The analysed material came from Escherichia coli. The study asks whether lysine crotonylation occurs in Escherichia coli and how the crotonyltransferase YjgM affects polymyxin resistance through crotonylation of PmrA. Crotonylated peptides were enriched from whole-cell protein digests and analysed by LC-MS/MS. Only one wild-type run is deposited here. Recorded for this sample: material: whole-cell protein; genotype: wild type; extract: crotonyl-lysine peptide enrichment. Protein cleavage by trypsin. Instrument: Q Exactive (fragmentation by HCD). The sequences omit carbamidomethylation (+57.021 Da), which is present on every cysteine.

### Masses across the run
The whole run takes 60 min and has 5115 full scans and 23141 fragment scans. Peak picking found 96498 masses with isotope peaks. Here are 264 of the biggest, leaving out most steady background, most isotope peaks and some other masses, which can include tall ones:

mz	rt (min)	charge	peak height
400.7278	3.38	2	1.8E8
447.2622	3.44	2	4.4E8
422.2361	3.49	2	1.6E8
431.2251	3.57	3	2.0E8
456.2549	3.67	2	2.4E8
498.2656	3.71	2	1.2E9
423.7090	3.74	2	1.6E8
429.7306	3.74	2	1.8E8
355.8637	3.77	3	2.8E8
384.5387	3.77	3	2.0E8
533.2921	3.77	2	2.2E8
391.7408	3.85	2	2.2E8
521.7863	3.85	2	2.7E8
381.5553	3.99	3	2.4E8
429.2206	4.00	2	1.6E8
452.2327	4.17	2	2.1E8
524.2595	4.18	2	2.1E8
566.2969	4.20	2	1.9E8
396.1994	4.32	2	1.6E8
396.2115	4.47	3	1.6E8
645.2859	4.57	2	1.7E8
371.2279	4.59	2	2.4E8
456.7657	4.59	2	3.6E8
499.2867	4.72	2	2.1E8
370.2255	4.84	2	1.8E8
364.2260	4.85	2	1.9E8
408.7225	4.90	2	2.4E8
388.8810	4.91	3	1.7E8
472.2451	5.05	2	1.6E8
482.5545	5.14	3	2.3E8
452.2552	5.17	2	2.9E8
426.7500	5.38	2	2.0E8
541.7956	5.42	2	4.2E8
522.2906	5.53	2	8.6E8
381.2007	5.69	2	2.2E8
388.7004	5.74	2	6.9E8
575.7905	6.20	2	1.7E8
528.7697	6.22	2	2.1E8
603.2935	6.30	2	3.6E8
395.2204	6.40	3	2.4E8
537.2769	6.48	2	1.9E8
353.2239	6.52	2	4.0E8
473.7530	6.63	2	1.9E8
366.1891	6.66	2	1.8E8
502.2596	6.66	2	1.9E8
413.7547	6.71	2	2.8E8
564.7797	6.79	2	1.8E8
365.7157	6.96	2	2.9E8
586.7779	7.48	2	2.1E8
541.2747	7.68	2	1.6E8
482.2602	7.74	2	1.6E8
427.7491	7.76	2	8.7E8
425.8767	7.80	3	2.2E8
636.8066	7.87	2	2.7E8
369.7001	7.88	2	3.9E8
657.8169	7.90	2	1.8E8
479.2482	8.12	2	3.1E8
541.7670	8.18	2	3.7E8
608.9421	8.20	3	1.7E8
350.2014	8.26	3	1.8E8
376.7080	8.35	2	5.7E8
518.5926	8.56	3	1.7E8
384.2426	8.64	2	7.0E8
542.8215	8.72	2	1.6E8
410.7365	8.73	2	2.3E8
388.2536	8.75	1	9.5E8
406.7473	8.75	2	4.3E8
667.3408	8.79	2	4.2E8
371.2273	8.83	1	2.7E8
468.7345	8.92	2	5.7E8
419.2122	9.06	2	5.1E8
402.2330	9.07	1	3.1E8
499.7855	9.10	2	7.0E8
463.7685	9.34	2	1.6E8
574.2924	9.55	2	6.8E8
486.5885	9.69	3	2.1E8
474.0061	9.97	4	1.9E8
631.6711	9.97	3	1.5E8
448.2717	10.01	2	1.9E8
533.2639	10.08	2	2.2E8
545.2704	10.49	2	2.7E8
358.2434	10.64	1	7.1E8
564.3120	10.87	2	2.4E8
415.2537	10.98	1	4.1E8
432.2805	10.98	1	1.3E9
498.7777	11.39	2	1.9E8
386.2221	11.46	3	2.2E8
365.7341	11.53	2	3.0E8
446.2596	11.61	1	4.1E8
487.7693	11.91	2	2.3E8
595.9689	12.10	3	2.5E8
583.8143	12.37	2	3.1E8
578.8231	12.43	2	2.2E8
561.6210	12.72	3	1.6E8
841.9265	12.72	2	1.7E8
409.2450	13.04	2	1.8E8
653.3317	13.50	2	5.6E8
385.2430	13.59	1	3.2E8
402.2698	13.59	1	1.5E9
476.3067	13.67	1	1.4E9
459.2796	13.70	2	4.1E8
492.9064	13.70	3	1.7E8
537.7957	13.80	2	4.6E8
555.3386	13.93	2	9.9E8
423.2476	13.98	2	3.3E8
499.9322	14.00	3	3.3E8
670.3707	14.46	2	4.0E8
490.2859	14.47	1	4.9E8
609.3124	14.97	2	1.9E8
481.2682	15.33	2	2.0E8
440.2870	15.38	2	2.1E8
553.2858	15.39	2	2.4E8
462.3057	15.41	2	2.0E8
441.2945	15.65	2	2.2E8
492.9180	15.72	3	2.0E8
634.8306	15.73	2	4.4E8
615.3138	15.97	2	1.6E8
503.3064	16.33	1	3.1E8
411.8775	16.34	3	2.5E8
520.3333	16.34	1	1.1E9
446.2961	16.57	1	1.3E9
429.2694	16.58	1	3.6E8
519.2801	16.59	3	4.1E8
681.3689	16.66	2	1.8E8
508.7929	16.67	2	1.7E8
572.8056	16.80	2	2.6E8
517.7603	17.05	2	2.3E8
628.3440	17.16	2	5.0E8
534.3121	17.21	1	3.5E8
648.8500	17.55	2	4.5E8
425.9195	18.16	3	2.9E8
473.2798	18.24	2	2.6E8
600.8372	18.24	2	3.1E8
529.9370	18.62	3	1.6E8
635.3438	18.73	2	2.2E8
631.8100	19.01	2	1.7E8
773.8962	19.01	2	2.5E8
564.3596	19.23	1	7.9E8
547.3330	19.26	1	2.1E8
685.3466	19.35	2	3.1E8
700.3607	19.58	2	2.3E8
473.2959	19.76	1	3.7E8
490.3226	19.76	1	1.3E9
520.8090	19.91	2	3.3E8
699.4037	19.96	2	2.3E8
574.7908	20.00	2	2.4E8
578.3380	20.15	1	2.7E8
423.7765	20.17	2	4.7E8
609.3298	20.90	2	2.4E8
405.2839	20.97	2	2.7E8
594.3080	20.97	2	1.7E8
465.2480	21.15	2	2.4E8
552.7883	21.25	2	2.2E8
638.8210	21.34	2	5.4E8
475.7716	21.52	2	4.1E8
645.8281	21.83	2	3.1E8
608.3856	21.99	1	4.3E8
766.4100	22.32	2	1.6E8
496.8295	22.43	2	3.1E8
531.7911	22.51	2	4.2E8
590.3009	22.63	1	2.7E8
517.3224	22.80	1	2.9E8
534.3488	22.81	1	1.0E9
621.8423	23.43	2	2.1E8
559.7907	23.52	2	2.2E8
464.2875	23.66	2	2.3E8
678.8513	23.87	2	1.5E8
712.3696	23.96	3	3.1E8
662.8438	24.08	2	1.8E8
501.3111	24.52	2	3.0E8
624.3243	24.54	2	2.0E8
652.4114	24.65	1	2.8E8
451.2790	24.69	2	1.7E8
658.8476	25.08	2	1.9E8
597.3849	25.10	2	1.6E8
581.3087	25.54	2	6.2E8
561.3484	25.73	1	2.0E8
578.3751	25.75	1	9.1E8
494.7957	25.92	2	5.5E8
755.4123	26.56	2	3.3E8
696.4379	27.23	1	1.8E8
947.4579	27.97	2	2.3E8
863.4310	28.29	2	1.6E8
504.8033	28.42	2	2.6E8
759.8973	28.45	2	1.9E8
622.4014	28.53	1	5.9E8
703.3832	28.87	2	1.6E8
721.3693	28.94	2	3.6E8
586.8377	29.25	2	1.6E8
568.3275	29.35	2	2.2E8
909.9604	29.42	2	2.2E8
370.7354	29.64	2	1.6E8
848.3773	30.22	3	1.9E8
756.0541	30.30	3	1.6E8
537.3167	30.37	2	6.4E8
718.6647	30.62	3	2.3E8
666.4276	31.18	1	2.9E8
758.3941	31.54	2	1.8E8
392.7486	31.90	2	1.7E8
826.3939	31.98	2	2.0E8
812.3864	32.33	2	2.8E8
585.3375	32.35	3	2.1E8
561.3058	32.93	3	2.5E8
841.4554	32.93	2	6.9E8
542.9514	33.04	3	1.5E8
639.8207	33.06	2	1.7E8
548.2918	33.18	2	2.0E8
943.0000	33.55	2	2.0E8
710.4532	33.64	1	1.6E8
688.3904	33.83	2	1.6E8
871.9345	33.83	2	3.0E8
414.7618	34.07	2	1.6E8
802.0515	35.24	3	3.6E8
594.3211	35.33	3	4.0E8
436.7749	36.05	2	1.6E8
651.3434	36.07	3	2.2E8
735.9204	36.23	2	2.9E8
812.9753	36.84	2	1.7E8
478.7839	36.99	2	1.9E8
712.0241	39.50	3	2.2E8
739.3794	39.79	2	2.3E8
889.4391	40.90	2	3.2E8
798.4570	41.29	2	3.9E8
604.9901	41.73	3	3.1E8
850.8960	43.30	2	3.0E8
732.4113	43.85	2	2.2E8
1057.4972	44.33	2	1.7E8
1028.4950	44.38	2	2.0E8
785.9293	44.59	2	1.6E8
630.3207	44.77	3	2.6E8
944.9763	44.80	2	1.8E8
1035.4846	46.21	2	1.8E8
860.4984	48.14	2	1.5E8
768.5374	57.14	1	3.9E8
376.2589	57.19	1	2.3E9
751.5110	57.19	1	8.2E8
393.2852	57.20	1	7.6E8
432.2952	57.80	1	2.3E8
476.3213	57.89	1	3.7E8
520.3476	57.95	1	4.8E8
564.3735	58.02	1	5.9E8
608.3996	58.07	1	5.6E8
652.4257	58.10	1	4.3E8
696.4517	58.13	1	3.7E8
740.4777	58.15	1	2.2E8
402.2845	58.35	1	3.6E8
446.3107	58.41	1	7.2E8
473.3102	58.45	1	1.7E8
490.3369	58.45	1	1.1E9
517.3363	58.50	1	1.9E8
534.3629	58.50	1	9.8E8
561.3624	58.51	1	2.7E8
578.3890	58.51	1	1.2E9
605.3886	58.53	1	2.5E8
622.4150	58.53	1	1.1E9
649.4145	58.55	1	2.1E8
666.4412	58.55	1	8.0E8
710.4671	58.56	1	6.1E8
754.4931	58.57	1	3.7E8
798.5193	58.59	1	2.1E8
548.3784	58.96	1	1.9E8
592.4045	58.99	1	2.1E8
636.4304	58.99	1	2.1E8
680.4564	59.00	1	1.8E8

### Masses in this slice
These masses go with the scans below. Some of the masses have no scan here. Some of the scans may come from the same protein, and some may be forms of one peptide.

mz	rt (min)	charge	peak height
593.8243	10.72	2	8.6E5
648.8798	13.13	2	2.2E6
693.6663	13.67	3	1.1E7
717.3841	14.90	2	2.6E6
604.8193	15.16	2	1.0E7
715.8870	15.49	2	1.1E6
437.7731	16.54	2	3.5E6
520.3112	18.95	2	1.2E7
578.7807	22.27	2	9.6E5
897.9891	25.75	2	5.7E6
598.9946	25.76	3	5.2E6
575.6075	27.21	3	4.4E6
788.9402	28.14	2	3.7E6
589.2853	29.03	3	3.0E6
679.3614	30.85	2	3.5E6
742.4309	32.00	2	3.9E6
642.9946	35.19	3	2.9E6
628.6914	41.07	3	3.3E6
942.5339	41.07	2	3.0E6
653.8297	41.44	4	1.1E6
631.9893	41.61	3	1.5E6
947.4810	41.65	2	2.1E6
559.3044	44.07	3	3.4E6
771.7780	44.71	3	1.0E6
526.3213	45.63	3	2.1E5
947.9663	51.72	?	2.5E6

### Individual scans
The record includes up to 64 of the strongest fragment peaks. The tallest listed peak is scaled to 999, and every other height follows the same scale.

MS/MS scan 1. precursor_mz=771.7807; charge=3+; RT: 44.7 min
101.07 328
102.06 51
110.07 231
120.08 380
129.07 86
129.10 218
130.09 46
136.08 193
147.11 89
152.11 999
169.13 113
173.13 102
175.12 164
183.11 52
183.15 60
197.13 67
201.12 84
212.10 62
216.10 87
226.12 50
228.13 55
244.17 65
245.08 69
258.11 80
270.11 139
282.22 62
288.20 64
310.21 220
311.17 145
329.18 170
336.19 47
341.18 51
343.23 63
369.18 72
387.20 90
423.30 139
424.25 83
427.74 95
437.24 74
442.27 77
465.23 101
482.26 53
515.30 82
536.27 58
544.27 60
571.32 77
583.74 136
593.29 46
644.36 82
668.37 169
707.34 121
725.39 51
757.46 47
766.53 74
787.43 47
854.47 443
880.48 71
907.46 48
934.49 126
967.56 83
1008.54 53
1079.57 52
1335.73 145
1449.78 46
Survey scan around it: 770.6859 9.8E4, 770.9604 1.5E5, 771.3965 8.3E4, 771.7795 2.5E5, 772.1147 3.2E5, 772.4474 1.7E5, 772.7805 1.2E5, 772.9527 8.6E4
Rank 1: LSQILK(cr)LNPGDVLPIEKPDR
Match confidence: very strong
Other candidates: none found
From: Flagellar motor switch protein FliM (fliM, P06974)
Fragment matches: y1 175.12 | y3 387.20 | y4 515.30 | y7 854.47 | y7^2 427.74 | y8 967.56 | y12 1335.73 | y12^2 668.37 | y13 1449.78 | y13^2 725.39 | b2 201.12 | b3 329.18 | b4 442.27 | b2-18 183.11 | b3-18 311.17 | b4-18 424.25 | a2 173.13 | PGD internal 270.11 | VLP internal 310.21 | KPD internal 341.18 | PGDV internal 369.18 | ILK(cr) internal 423.30 | PGDVL internal 482.26 | imm. Q 101.07 | imm. E 102.06

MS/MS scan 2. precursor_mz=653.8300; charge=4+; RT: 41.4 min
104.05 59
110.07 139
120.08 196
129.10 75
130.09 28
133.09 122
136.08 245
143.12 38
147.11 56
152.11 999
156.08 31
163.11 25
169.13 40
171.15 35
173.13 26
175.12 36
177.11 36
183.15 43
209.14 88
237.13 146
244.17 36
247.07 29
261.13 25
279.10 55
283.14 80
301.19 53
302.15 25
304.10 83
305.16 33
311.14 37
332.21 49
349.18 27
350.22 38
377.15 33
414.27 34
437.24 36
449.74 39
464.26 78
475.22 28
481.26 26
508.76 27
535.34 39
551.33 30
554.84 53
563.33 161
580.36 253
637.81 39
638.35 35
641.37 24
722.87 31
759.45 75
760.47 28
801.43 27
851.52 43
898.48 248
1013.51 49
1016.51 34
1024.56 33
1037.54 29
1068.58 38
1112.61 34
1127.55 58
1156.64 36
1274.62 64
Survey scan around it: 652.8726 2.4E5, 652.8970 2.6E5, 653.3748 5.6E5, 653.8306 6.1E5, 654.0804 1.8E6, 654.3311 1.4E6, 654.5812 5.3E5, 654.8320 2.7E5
Rank 1: HVLNVK(cr)YDMGLFNDPYSHLGPK
Match confidence: very strong
Other candidates: none found
From: Periplasmic beta-glucosidase (bglX, P33363)
Fragment matches: y1 147.11 | y2 244.17 | y3 301.19 | y4 414.27 | y5 551.33 | y7 801.43 | y8 898.48 | y8^2 449.74 | y9 1013.51 | y10 1127.55 | y11 1274.62 | y11^2 637.81 | y13^2 722.87 | b2 237.13 | b3 350.22 | b4 464.26 | b5 563.33 | b6 759.45 | b8 1037.54 | y1-18 129.10 | y1-17 130.09 | b3-18 332.21 | a2 209.14 | a5 535.34 | DM internal 247.07 | YD internal 279.10 | MGL internal 302.15 | DMG internal 304.10 | FND internal 377.15 | K(cr)YD internal 475.22 | imm. M 104.05 | imm. H 110.07 | imm. F 120.08 | imm. Y 136.08

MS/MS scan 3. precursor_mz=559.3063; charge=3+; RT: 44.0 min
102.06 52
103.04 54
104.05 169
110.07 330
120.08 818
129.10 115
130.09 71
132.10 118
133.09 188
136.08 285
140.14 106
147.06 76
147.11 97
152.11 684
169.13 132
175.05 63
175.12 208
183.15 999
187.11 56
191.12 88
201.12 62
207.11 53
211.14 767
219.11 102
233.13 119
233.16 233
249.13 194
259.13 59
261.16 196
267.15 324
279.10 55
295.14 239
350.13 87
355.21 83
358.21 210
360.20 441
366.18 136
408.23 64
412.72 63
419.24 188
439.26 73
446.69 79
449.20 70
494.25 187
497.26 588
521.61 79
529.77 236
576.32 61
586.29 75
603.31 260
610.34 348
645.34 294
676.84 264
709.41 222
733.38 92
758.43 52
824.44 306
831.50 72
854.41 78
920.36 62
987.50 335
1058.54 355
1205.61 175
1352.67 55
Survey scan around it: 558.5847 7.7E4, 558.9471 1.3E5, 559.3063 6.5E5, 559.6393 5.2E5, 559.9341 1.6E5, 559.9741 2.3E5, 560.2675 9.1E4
Rank 1: IPLFFAYDVLHGQR
Match confidence: very strong
Other candidates: none found
From: Periplasmic beta-glucosidase (bglX, P33363)
Fragment matches: y1 175.12 | y3 360.20 | y4 497.26 | y4^2 249.13 | y5 610.34 | y6 709.41 | y6^2 355.21 | y7 824.44 | y7^2 412.72 | y8 987.50 | y8^2 494.25 | y9 1058.54 | y9^2 529.77 | y10 1205.61 | y10^2 603.31 | y11 1352.67 | y11^2 676.84 | y12^2 733.38 | y13^3 521.61 | b2 211.14 | a2 183.15 | FA-28 internal 191.12 | FA internal 219.11 | LF-28 internal 233.16 | LF internal 261.16 | FF-28 internal 267.15 | YD internal 279.10 | FF internal 295.14 | AYD internal 350.13 | PLF internal 358.21 | FFA internal 366.18 | LFF internal 408.23 | AYDV internal 449.20 | PLFFA internal 576.32 | imm. H 110.07 | imm. F 120.08 | imm. Y 136.08

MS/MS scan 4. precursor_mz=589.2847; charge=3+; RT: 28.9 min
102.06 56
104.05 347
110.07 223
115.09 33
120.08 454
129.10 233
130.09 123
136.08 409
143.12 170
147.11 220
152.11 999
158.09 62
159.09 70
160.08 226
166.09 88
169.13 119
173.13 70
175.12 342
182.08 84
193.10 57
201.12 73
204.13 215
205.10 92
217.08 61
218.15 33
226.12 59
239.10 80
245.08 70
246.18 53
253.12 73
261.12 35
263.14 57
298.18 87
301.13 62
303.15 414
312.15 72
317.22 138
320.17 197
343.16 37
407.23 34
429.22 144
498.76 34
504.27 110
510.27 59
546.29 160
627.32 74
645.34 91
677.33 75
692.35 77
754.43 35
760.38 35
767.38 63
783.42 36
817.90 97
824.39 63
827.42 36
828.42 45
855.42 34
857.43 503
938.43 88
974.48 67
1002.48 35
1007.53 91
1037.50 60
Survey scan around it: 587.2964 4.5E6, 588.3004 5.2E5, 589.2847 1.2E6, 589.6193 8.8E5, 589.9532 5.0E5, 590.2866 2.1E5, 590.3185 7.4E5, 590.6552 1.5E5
Rank 1: MTK(cr)YHVNFMGGDLGK
Match confidence: very strong
Other candidates: none found
From: Thiol:disulfide interchange protein DsbA (dsbA, P0AEG5)
Fragment matches: y1 147.11 | y2 204.13 | y3 317.22 | y6 546.29 | y7 677.33 | y8 824.39 | y9 938.43 | y10 1037.50 | y13^2 767.38 | y14^2 817.90 | b3 429.22 | y1-18 129.10 | y1-17 130.09 | a2 205.10 | GGDL internal 343.16 | imm. M 104.05 | imm. H 110.07 | imm. F 120.08 | imm. Y 136.08

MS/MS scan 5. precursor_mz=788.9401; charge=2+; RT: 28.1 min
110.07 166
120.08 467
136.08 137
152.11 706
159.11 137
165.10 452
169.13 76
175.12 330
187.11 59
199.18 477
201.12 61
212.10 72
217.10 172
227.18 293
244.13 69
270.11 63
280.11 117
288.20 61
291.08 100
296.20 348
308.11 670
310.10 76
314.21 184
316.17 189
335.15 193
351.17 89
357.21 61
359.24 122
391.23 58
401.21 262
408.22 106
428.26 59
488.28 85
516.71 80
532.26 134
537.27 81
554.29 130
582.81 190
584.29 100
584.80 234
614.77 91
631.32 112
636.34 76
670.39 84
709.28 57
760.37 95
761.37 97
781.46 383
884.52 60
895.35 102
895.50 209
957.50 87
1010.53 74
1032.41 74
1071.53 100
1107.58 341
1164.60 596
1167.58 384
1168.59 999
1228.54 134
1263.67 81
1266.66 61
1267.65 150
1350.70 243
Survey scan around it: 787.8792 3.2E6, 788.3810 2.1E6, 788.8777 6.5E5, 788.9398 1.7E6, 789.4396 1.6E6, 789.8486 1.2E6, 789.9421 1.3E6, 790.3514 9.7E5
Rank 1: LISVGPDNPK(cr)EAIR
Match confidence: very strong
Other candidates: none found
From: Periplasmic beta-glucosidase (bglX, P33363)
Fragment matches: y1 175.12 | y2 288.20 | y3 359.24 | y4 488.28 | y6 781.46 | y7 895.50 | y8 1010.53 | y9 1107.58 | y9^2 554.29 | y10 1164.60 | y10^2 582.81 | y11 1263.67 | y12 1350.70 | b2 227.18 | b3 314.21 | b3-18 296.20 | b12-18^2 636.34 | a2 199.18 | SVG internal 244.13 | GPD internal 270.11 | ISVG internal 357.21 | NPK(cr) internal 408.22 | NPK(cr)E internal 537.27

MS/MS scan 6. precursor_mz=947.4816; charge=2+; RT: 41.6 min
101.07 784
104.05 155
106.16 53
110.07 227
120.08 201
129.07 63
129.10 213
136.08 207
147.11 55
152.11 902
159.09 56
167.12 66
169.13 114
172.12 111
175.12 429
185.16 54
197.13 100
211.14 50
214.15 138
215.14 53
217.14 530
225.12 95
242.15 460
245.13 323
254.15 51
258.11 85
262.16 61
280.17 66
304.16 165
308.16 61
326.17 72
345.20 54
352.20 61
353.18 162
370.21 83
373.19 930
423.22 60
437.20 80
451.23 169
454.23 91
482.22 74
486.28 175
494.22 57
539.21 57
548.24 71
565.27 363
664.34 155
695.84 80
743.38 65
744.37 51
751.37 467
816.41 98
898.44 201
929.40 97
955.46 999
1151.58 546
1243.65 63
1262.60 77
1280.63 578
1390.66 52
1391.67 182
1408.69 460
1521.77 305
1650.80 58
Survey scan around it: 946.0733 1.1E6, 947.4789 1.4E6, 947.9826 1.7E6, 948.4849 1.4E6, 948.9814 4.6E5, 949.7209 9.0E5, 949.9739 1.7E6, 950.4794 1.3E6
Rank 1: MLQLQEK(cr)GFSVNFER
Match confidence: very strong
Other candidates: none found
From: Cytidylate kinase (cmk, P0A6I2)
Fragment matches: y1 175.12 | y2 304.16 | y3 451.23 | y4 565.27 | y5 664.34 | y6 751.37 | y7 898.44 | y8 955.46 | y9 1151.58 | y10 1280.63 | y11 1408.69 | y12 1521.77 | b2 245.13 | b3 373.19 | b4 486.28 | b6 743.38 | y4-17 548.24 | y11-17 1391.67 | y11-18^2 695.84 | y13-18^2 816.41 | a2 217.14 | a3 345.20 | LQ-28 internal 214.15 | LQ internal 242.15 | K(cr)G internal 254.15 | QE internal 258.11 | EK(cr)-18 internal 308.16 | EK(cr) internal 326.17 | QLQ internal 370.21 | QEK(cr) internal 454.23 | imm. Q 101.07 | imm. M 104.05 | imm. F 120.08

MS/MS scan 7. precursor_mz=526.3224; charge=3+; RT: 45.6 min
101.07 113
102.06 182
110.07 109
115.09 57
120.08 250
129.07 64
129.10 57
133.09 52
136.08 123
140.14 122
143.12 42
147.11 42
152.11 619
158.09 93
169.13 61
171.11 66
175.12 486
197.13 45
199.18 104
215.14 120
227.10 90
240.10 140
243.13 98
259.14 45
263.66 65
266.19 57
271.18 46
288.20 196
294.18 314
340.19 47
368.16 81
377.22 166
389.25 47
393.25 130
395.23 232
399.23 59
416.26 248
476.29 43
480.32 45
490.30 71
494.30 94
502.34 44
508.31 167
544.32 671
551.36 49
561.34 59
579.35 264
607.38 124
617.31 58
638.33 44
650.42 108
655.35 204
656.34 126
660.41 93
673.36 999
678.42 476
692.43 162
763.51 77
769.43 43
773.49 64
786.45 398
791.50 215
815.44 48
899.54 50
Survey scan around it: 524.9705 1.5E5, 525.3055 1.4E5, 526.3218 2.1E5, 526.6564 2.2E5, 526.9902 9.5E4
Rank 1: VPK(cr)TLALLEQQLR
Match confidence: strong
Other candidates: none found
From: Ribosomal RNA large subunit methyltransferase G (rlmG, Q8XAK8)
Fragment matches: y1 175.12 | y2 288.20 | y3 416.26 | y4 544.32 | y5 673.36 | y6 786.45 | y7 899.54 | b2 197.13 | b3 393.25 | b4 494.30 | b5 607.38 | b6 678.42 | b7 791.50 | y1-17 158.09 | y2-17 271.18 | y5-18 655.35 | y6-17 769.43 | b4-18 476.29 | b6-18 660.41 | b7-18 773.49 | b9-18^2 508.31 | a2 169.13 | a6 650.42 | a7 763.51 | TL internal 215.14 | LE internal 243.13 | PK(cr)-28 internal 266.19 | PK(cr) internal 294.18 | PK(cr)T-18 internal 377.22 | PK(cr)T internal 395.23 | PK(cr)TLA internal 579.35 | PK(cr)TLAL internal 692.43 | imm. Q 101.07 | imm. E 102.06

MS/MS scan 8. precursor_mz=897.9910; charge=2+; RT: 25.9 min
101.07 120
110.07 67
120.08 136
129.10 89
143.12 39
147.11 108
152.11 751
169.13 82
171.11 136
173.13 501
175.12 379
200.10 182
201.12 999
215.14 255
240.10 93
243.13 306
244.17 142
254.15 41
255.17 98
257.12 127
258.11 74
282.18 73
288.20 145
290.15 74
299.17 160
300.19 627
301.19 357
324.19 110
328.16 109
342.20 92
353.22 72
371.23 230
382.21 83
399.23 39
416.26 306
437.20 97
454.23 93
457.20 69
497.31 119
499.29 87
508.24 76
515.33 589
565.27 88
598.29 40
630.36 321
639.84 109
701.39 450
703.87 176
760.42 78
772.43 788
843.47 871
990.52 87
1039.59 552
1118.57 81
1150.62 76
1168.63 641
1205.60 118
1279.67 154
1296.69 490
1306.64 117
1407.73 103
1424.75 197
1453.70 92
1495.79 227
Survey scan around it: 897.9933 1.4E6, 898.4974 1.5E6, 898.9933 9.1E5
Rank 1: SLVAQQEK(cr)AAADVQLR
Match confidence: very strong
Other candidates: none found
From: Thiol:disulfide interchange protein DsbA (dsbA, P0AEG5)
Fragment matches: y1 175.12 | y2 288.20 | y3 416.26 | y4 515.33 | y5 630.36 | y6 701.39 | y7 772.43 | y8 843.47 | y9 1039.59 | y10 1168.63 | y11 1296.69 | y12 1424.75 | y13 1495.79 | b2 201.12 | b3 300.19 | b4 371.23 | b5 499.29 | y3-17 399.23 | y10-18 1150.62 | y11-17 1279.67 | y11-18^2 639.84 | y12-17 1407.73 | y12-18^2 703.87 | b3-18 282.18 | b4-18 353.22 | a2 173.13 | VA-28 internal 143.12 | VA internal 171.11 | AQ internal 200.10 | QE-18 internal 240.10 | QQ internal 257.12 | QE internal 258.11 | VAQ internal 299.17 | AQQ internal 328.16 | QEK(cr) internal 454.23 | AQQE internal 457.20 | imm. Q 101.07

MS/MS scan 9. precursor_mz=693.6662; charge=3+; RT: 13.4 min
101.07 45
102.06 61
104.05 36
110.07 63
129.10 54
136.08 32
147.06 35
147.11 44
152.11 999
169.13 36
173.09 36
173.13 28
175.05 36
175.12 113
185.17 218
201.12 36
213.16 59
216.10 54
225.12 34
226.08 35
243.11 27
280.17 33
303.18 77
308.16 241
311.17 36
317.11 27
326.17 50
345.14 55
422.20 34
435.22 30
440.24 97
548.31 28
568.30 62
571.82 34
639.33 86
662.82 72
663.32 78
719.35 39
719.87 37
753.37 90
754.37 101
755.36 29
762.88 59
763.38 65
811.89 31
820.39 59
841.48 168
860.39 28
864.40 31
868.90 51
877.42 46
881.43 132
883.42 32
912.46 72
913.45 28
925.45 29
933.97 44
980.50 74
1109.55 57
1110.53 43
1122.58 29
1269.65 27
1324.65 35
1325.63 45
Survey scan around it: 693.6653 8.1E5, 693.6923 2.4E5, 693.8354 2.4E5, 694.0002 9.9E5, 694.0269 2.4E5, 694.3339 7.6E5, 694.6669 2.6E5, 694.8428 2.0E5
Rank 1: unknown

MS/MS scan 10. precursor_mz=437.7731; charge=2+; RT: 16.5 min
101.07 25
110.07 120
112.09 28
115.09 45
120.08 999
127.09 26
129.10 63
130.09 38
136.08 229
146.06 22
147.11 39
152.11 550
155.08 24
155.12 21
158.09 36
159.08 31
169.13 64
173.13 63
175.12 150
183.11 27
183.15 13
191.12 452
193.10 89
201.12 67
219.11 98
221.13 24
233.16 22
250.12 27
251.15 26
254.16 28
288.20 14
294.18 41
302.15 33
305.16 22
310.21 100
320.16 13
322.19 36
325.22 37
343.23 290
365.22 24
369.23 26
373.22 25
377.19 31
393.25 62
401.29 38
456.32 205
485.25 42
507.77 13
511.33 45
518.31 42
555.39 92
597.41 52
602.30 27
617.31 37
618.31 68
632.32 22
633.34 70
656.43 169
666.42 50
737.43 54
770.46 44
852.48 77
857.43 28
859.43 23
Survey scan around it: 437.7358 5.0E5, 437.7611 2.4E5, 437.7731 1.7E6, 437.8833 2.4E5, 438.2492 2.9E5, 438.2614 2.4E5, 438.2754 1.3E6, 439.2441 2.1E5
Rank 1: AFTVIK(cr)K
Match confidence: very strong
Other candidates: none found
From: Uroporphyrinogen decarboxylase (hemE, Q8X6X5)
Fragment matches: y1 147.11 | y2 343.23 | y3 456.32 | y4 555.39 | y5 656.43 | b2 219.11 | b3 320.16 | y1-18 129.10 | y1-17 130.09 | y2-18 325.22 | y6-18^2 393.25 | b3-18 302.15 | a2 191.12 | TV-28 internal 173.13 | TV-18 internal 183.11 | TV internal 201.12 | IK(cr) internal 310.21 | imm. F 120.08

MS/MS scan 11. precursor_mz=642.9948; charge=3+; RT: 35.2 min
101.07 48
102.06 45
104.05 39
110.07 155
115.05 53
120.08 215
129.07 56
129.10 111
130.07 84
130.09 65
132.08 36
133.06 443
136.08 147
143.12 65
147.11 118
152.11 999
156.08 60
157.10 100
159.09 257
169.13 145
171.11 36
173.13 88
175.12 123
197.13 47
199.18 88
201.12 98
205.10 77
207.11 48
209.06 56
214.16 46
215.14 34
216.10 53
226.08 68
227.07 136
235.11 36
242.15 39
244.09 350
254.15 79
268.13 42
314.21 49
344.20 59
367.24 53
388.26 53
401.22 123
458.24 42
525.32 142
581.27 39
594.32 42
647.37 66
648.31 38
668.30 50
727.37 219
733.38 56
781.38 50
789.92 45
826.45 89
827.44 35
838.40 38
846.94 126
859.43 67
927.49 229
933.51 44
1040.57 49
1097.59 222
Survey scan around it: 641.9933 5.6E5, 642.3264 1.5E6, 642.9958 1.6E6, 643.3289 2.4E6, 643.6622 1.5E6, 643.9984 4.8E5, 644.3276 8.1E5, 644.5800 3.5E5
Rank 1: DQWGFK(cr)GITVSDHGAIK
Match confidence: very strong
Other candidates: none found
From: Periplasmic beta-glucosidase (bglX, P33363)
Fragment matches: y1 147.11 | y4 388.26 | y5 525.32 | y7 727.37 | y8 826.45 | y9 927.49 | y10 1040.57 | y11 1097.59 | y12^2 647.37 | b2 244.09 | y1-18 129.10 | y1-17 130.09 | y3-17 314.21 | b2-18 226.08 | b2-17 227.07 | a2 216.10 | GAI internal 242.15 | K(cr)GI internal 367.24 | GFK(cr) internal 401.22 | GFK(cr)G internal 458.24 | imm. Q 101.07 | imm. H 110.07 | imm. F 120.08 | imm. W 159.09

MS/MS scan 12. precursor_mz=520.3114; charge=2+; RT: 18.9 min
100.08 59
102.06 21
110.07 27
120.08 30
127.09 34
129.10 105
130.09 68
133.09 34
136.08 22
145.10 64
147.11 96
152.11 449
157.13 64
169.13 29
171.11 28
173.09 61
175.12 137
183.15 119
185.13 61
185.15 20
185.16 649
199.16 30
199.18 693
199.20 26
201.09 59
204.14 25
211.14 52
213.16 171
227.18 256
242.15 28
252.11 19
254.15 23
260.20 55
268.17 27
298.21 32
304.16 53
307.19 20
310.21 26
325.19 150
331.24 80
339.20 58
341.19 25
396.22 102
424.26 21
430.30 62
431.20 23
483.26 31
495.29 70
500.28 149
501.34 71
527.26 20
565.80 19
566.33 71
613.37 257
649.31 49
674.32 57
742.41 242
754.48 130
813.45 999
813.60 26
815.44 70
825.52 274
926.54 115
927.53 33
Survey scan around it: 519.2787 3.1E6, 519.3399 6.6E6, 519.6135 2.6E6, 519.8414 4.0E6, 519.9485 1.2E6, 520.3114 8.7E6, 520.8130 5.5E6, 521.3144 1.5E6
Rank 1: LLAEIK(cr)ER
Match confidence: very strong
Other candidates: none found
From: Cytidylate kinase (cmk, P0A6I2)
Fragment matches: y1 175.12 | y2 304.16 | y3 500.28 | y4 613.37 | y4^2 307.19 | y5 742.41 | y6 813.45 | y7 926.54 | b2 227.18 | b3 298.21 | y3-17 483.26 | a2 199.18 | LA-28 internal 157.13 | AE-28 internal 173.09 | LA internal 185.13 | AE internal 201.09 | IK(cr) internal 310.21 | imm. E 102.06

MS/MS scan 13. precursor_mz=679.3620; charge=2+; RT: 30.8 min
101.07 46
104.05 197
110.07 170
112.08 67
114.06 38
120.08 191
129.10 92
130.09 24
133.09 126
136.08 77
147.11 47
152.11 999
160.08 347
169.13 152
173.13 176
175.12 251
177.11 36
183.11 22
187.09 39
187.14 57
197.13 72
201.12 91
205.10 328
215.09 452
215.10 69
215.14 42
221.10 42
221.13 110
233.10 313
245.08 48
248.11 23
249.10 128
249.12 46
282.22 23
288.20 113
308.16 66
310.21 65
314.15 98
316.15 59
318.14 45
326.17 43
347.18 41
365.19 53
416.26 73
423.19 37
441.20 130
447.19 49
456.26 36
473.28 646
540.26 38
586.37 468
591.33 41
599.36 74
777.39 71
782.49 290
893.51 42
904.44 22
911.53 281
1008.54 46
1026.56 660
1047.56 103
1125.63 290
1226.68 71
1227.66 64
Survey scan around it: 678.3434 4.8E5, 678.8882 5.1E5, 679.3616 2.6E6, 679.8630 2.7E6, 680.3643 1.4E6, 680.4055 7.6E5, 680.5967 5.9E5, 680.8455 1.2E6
Rank 1: MTVDEK(cr)IGQLR
Match confidence: very strong
Other candidates: none found
From: Periplasmic beta-glucosidase (bglX, P33363)
Fragment matches: y1 175.12 | y2 288.20 | y3 416.26 | y4 473.28 | y5 586.37 | y6 782.49 | y7 911.53 | y8 1026.56 | y9 1125.63 | y10 1226.68 | b2 233.10 | b4 447.19 | y4-17 456.26 | y7-18 893.51 | y8-18 1008.54 | b2-18 215.09 | b3-18 314.15 | a2 205.10 | TV-28 internal 173.13 | TV-18 internal 183.11 | TV internal 201.12 | VD internal 215.10 | DE internal 245.08 | K(cr)I-28 internal 282.22 | EK(cr)-18 internal 308.16 | K(cr)I internal 310.21 | TVD internal 316.15 | EK(cr) internal 326.17 | DEK(cr)-18 internal 423.19 | DEK(cr) internal 441.20 | VDEK(cr) internal 540.26 | imm. Q 101.07 | imm. M 104.05

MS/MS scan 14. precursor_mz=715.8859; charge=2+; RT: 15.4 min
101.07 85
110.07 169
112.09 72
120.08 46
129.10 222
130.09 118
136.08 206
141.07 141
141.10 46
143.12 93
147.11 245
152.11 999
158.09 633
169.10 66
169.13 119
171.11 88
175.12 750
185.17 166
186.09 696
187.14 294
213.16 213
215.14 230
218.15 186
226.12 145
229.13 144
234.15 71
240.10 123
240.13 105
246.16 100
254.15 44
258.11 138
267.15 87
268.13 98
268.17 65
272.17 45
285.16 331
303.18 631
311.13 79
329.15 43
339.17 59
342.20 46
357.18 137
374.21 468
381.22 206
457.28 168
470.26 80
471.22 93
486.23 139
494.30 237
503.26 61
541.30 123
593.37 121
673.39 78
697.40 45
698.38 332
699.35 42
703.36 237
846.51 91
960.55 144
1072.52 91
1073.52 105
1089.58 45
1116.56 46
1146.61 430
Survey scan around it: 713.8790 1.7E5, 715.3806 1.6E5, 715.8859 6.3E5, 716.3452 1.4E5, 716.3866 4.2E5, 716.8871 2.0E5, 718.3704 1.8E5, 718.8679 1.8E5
Rank 1: NAVGENGK(cr)VLYAK
Match confidence: very strong
Other candidates: none found
From: Periplasmic beta-glucosidase (bglX, P33363)
Fragment matches: y1 147.11 | y2 218.15 | y3 381.22 | y4 494.30 | y5 593.37 | y7 846.51 | y8 960.55 | y10 1146.61 | b2 186.09 | b3 285.16 | b5 471.22 | y1-18 129.10 | y1-17 130.09 | b3-18 267.15 | b3-17 268.13 | a2 158.09 | imm. Y 136.08

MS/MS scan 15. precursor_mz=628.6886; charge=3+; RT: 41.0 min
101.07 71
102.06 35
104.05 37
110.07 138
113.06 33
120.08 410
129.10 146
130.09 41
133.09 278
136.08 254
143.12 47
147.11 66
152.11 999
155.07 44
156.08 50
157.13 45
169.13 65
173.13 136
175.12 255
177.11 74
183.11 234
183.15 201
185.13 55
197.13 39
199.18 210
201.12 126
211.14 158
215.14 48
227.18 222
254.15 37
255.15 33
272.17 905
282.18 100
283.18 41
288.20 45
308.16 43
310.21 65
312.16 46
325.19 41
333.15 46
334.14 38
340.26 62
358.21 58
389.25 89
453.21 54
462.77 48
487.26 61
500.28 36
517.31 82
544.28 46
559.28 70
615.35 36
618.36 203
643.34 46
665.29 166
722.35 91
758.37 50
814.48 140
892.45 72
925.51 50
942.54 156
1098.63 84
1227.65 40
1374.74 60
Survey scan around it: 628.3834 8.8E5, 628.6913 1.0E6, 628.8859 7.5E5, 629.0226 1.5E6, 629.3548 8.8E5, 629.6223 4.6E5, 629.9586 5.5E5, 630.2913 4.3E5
Rank 1: VTVPLFEGVQK(cr)TQTIR
Match confidence: very strong
Other candidates: none found
From: Thiol:disulfide interchange protein DsbA (dsbA, P0AEG5)
Fragment matches: y1 175.12 | y2 288.20 | y3 389.25 | y4 517.31 | y5 618.36 | y6 814.48 | y9 1098.63 | y11 1374.74 | b2 201.12 | b9 942.54 | y4-17 500.28 | y7-17 925.51 | y7-18^2 462.77 | b2-18 183.11 | b3-18 282.18 | a2 173.13 | VPL internal 310.21 | FEG internal 334.14 | PLF internal 358.21 | PLFE internal 487.26 | PLFEG internal 544.28 | PLFEGV internal 643.34 | imm. Q 101.07 | imm. E 102.06 | imm. F 120.08

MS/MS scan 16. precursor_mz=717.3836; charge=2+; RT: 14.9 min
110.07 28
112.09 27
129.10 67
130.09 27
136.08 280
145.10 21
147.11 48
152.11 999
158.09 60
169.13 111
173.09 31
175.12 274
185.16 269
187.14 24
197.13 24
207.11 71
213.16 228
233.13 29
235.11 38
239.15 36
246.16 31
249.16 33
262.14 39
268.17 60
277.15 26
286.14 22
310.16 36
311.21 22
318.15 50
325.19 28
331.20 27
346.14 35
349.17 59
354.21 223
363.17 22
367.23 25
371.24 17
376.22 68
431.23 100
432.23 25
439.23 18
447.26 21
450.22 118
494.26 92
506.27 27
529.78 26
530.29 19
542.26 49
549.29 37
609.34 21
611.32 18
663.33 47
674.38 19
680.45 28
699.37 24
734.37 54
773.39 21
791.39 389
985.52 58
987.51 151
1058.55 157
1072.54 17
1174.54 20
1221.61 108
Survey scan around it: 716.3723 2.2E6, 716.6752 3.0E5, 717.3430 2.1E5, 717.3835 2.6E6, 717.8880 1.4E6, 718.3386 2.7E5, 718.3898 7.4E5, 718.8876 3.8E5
Rank 1: VLYAK(cr)GANVTSDK
Match confidence: very strong
Other candidates: none found
From: Periplasmic beta-glucosidase (bglX, P33363)
Fragment matches: y1 147.11 | y2 262.14 | y3 349.17 | y4 450.22 | y5 549.29 | y6 663.33 | y7 734.37 | y8 791.39 | y9 987.51 | y9^2 494.26 | y10 1058.55 | y10^2 529.78 | y11 1221.61 | y11^2 611.32 | b2 213.16 | b3 376.22 | b4 447.26 | y1-18 129.10 | y1-17 130.09 | a2 185.16 | YA-28 internal 207.11 | YA internal 235.11 | LY-28 internal 249.16 | AK(cr) internal 268.17 | LY internal 277.15 | AK(cr)G internal 325.19 | YAK(cr) internal 431.23 | K(cr)GAN internal 439.23 | imm. Y 136.08

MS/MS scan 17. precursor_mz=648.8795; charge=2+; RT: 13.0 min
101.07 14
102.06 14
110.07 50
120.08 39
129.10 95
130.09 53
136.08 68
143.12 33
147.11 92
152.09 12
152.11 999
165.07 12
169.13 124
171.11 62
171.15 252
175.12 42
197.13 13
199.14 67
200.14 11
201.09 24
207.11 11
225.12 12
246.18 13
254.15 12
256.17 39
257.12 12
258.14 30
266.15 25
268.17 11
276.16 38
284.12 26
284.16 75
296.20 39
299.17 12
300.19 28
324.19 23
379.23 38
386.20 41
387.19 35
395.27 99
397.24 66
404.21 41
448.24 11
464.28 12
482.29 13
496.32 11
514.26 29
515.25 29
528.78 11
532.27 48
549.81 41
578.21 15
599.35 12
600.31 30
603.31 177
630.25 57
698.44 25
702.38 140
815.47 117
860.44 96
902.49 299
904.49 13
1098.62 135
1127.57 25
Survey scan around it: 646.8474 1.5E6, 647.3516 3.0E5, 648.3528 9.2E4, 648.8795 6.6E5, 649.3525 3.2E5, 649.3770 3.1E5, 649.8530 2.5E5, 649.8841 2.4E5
Rank 1: VVK(cr)SLVAQQEK
Match confidence: strong
Other candidates: none found
From: Thiol:disulfide interchange protein DsbA (dsbA, P0AEG5)
Fragment matches: y1 147.11 | y2 276.16 | y3 404.21 | y4 532.27 | y5 603.31 | y6 702.38 | y7 815.47 | y8 902.49 | y9 1098.62 | y9^2 549.81 | y10^2 599.35 | b2 199.14 | b3 395.27 | b4 482.29 | y1-18 129.10 | y1-17 130.09 | y2-18 258.14 | y3-18 386.20 | y3-17 387.19 | y4-18 514.26 | y4-17 515.25 | b4-18 464.28 | a2 171.15 | VA-28 internal 143.12 | VA internal 171.11 | K(cr)S-28 internal 256.17 | QQ internal 257.12 | K(cr)S-18 internal 266.15 | K(cr)S internal 284.16 | VK(cr) internal 296.20 | VAQ internal 299.17 | SLV internal 300.19 | K(cr)SL-18 internal 379.23 | K(cr)SL internal 397.24 | VK(cr)SL internal 496.32 | imm. Q 101.07 | imm. E 102.06

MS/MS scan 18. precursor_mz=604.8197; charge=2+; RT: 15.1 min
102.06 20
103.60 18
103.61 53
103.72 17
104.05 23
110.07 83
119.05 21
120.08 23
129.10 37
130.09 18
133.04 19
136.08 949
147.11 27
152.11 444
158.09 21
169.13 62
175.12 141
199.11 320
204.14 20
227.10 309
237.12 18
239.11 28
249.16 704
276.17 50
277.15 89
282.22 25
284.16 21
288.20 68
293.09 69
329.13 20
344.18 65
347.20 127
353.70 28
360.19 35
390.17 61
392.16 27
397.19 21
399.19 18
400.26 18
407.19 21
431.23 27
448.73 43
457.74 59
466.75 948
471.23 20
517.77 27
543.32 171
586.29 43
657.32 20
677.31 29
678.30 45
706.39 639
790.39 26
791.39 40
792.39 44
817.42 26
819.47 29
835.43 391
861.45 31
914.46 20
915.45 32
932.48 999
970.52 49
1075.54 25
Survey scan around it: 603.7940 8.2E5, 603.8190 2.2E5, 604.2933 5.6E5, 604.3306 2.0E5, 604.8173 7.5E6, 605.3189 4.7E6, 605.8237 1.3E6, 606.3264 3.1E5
Rank 1: YLPEYK(cr)ATR
Match confidence: very strong
Other candidates: none found
From: Uroporphyrinogen decarboxylase (hemE, Q8X6X5)
Fragment matches: y1 175.12 | y2 276.17 | y3 347.20 | y4 543.32 | y5 706.39 | y5^2 353.70 | y6 835.43 | y7 932.48 | y7^2 466.75 | b2 277.15 | y1-17 158.09 | y6-18 817.42 | y7-18^2 457.74 | a2 249.16 | PE-28 internal 199.11 | PE internal 227.10 | YK(cr) internal 360.19 | PEY internal 390.17 | YK(cr)A internal 431.23 | PEYK(cr) internal 586.29 | PEYK(cr)A internal 657.32 | imm. E 102.06 | imm. Y 136.08

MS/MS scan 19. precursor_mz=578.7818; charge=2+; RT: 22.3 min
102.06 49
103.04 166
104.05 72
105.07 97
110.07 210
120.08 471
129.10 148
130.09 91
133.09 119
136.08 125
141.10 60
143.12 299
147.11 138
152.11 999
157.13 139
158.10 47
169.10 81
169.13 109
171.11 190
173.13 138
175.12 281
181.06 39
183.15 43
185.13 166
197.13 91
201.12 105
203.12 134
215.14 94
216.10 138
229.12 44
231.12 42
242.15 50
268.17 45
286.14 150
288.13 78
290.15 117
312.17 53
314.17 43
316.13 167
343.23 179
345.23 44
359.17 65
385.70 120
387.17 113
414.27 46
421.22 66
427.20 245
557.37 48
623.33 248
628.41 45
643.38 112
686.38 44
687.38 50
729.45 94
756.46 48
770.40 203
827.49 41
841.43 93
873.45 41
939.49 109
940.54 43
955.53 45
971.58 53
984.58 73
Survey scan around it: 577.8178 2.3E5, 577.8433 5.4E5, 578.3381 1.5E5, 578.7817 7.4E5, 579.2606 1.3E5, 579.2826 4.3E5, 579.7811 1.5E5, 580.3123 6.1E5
Rank 1: unassigned

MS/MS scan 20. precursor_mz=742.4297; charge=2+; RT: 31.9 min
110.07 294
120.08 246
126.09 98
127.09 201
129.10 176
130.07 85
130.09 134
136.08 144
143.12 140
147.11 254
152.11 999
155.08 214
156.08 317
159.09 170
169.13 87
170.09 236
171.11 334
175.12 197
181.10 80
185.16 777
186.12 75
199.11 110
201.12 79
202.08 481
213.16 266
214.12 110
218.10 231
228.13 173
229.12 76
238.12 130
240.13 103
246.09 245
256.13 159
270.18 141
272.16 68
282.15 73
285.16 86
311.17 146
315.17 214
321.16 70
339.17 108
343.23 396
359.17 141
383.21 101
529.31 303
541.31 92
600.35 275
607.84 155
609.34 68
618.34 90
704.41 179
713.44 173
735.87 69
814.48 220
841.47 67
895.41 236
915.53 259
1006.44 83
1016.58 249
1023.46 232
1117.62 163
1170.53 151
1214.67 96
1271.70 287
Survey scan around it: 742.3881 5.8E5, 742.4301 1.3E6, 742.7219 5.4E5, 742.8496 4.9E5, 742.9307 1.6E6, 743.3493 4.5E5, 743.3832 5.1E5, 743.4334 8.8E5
Rank 1: VLGPTTTTLAWK(cr)K
Match confidence: very strong
Other candidates: none found
From: Ribosomal RNA large subunit methyltransferase G (rlmG, Q8XAK8)
Fragment matches: y1 147.11 | y2 343.23 | y3 529.31 | y4 600.35 | y5 713.44 | y6 814.48 | y7 915.53 | y8 1016.58 | y9 1117.62 | y10^2 607.84 | y11 1271.70 | b2 213.16 | b3 270.18 | y1-18 129.10 | y1-17 130.09 | a2 185.16 | GPT-18 internal 238.12 | GPT internal 256.13 | imm. W 159.09

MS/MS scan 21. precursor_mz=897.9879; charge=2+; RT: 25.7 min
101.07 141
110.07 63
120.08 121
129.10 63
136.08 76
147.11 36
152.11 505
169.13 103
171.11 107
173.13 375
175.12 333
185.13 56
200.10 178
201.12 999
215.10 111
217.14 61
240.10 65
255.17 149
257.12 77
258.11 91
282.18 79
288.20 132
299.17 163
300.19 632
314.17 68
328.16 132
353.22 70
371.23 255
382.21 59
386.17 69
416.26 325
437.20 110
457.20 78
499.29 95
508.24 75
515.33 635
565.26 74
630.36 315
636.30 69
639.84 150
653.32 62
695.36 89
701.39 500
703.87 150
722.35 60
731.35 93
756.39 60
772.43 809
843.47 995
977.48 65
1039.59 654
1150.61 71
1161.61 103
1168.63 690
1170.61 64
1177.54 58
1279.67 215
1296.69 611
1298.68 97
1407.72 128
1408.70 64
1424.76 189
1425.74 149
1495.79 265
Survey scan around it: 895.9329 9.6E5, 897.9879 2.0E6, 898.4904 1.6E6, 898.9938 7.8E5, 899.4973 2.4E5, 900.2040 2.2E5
Same precursor as scan 8 and at about the same time. Shared peaks include that scan's y6, y7, y8, y9, y10, y11, y12 and y13.
Rank 1: SLVAQQEK(cr)AAADVQLR
Match confidence: very strong
Other candidates: none found
From: Thiol:disulfide interchange protein DsbA (dsbA, P0AEG5)
Fragment matches: y1 175.12 | y2 288.20 | y3 416.26 | y4 515.33 | y5 630.36 | y6 701.39 | y7 772.43 | y8 843.47 | y9 1039.59 | y10 1168.63 | y11 1296.69 | y12 1424.76 | y13 1495.79 | b2 201.12 | b3 300.19 | b4 371.23 | b5 499.29 | b7 756.39 | y10-18 1150.61 | y11-17 1279.67 | y11-18^2 639.84 | y12-17 1407.72 | y12-18^2 703.87 | b3-18 282.18 | b4-18 353.22 | a2 173.13 | VA internal 171.11 | AQ internal 200.10 | DV internal 215.10 | QE-18 internal 240.10 | QQ internal 257.12 | QE internal 258.11 | VAQ internal 299.17 | AQQ internal 328.16 | QQE internal 386.17 | AQQE internal 457.20 | imm. Q 101.07

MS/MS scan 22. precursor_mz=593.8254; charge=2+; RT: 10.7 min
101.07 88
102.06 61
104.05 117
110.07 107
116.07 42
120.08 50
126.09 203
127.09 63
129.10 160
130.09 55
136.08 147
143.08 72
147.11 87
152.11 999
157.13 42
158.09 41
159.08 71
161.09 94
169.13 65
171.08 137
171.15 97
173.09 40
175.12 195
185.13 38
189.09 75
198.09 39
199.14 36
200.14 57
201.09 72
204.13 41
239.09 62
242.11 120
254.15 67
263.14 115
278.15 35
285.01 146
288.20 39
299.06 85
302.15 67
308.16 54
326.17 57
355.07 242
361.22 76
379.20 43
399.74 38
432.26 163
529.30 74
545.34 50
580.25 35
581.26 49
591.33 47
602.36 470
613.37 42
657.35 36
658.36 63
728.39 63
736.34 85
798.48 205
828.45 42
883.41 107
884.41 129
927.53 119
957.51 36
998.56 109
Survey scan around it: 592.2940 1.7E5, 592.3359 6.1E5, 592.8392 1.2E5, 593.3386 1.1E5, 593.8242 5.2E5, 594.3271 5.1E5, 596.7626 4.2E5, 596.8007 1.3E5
Rank 1: TSAEK(cr)GIASVR
Match confidence: very strong
Other candidates: none found
From: UPF0339 protein YegP (yegP, P76402)
Fragment matches: y1 175.12 | y3 361.22 | y4 432.26 | y5 545.34 | y6 602.36 | y7 798.48 | y7^2 399.74 | y8 927.53 | y9 998.56 | b2 189.09 | y1-17 158.09 | b2-18 171.08 | b3-18 242.11 | a2 161.09 | imm. E 102.06

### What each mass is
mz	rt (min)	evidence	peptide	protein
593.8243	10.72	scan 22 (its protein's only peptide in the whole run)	TSAEK(cr)GIASVR	yegP (rests on one peptide)
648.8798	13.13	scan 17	VVK(cr)SLVAQQEK	dsbA
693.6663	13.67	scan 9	unlabelled	-
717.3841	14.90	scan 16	VLYAK(cr)GANVTSDK	bglX
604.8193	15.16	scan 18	YLPEYK(cr)ATR	hemE
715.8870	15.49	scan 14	NAVGENGK(cr)VLYAK	bglX
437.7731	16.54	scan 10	AFTVIK(cr)K	hemE
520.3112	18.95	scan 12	LLAEIK(cr)ER	cmk
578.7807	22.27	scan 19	unlabelled	-
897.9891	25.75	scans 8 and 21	SLVAQQEK(cr)AAADVQLR	dsbA
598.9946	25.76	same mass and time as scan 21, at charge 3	SLVAQQEK(cr)AAADVQLR	dsbA
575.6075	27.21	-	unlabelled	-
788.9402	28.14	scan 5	LISVGPDNPK(cr)EAIR	bglX
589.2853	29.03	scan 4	MTK(cr)YHVNFMGGDLGK	dsbA
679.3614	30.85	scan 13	MTVDEK(cr)IGQLR	bglX
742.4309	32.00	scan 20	VLGPTTTTLAWK(cr)K	rlmG
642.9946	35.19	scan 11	DQWGFK(cr)GITVSDHGAIK	bglX
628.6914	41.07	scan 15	VTVPLFEGVQK(cr)TQTIR	dsbA
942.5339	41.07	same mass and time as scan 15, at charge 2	VTVPLFEGVQK(cr)TQTIR	dsbA
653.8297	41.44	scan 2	HVLNVK(cr)YDMGLFNDPYSHLGPK	bglX
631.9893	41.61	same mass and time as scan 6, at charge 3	MLQLQEK(cr)GFSVNFER	cmk
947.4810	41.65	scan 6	MLQLQEK(cr)GFSVNFER	cmk
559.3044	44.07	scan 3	IPLFFAYDVLHGQR	bglX
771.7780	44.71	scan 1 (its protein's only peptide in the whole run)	LSQILK(cr)LNPGDVLPIEKPDR	fliM (rests on one peptide)
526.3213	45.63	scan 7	VPK(cr)TLALLEQQLR	rlmG
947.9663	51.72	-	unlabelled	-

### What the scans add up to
- Scans 2, 3, 5, 11, 13, 14 and 16: 7 peptides of Periplasmic beta-glucosidase (bglX, P33363). These scans cover residues 45-69, 104-117, 276-292, 348-369 and 448-468 of its 765 residues.
- Scans 4, 8, 15, 17 and 21: 4 peptides of Thiol:disulfide interchange protein DsbA (dsbA, P0AEG5). These scans cover residues 75-89, 107-122 and 149-167 of its 208 residues.
- Scans 6 and 12: 2 peptides of Cytidylate kinase (cmk, P0A6I2). These scans cover residues 159-181 of its 227 residues.
- Scans 7 and 20: 2 peptides of Ribosomal RNA large subunit methyltransferase G (rlmG, Q8XAK8). These scans cover residues 114-126 and 158-170 of its 378 residues.
- Scans 10 and 18: 2 peptides of Uroporphyrinogen decarboxylase (hemE, Q8X6X5). These scans cover residues 32-40 and 163-169 of its 354 residues.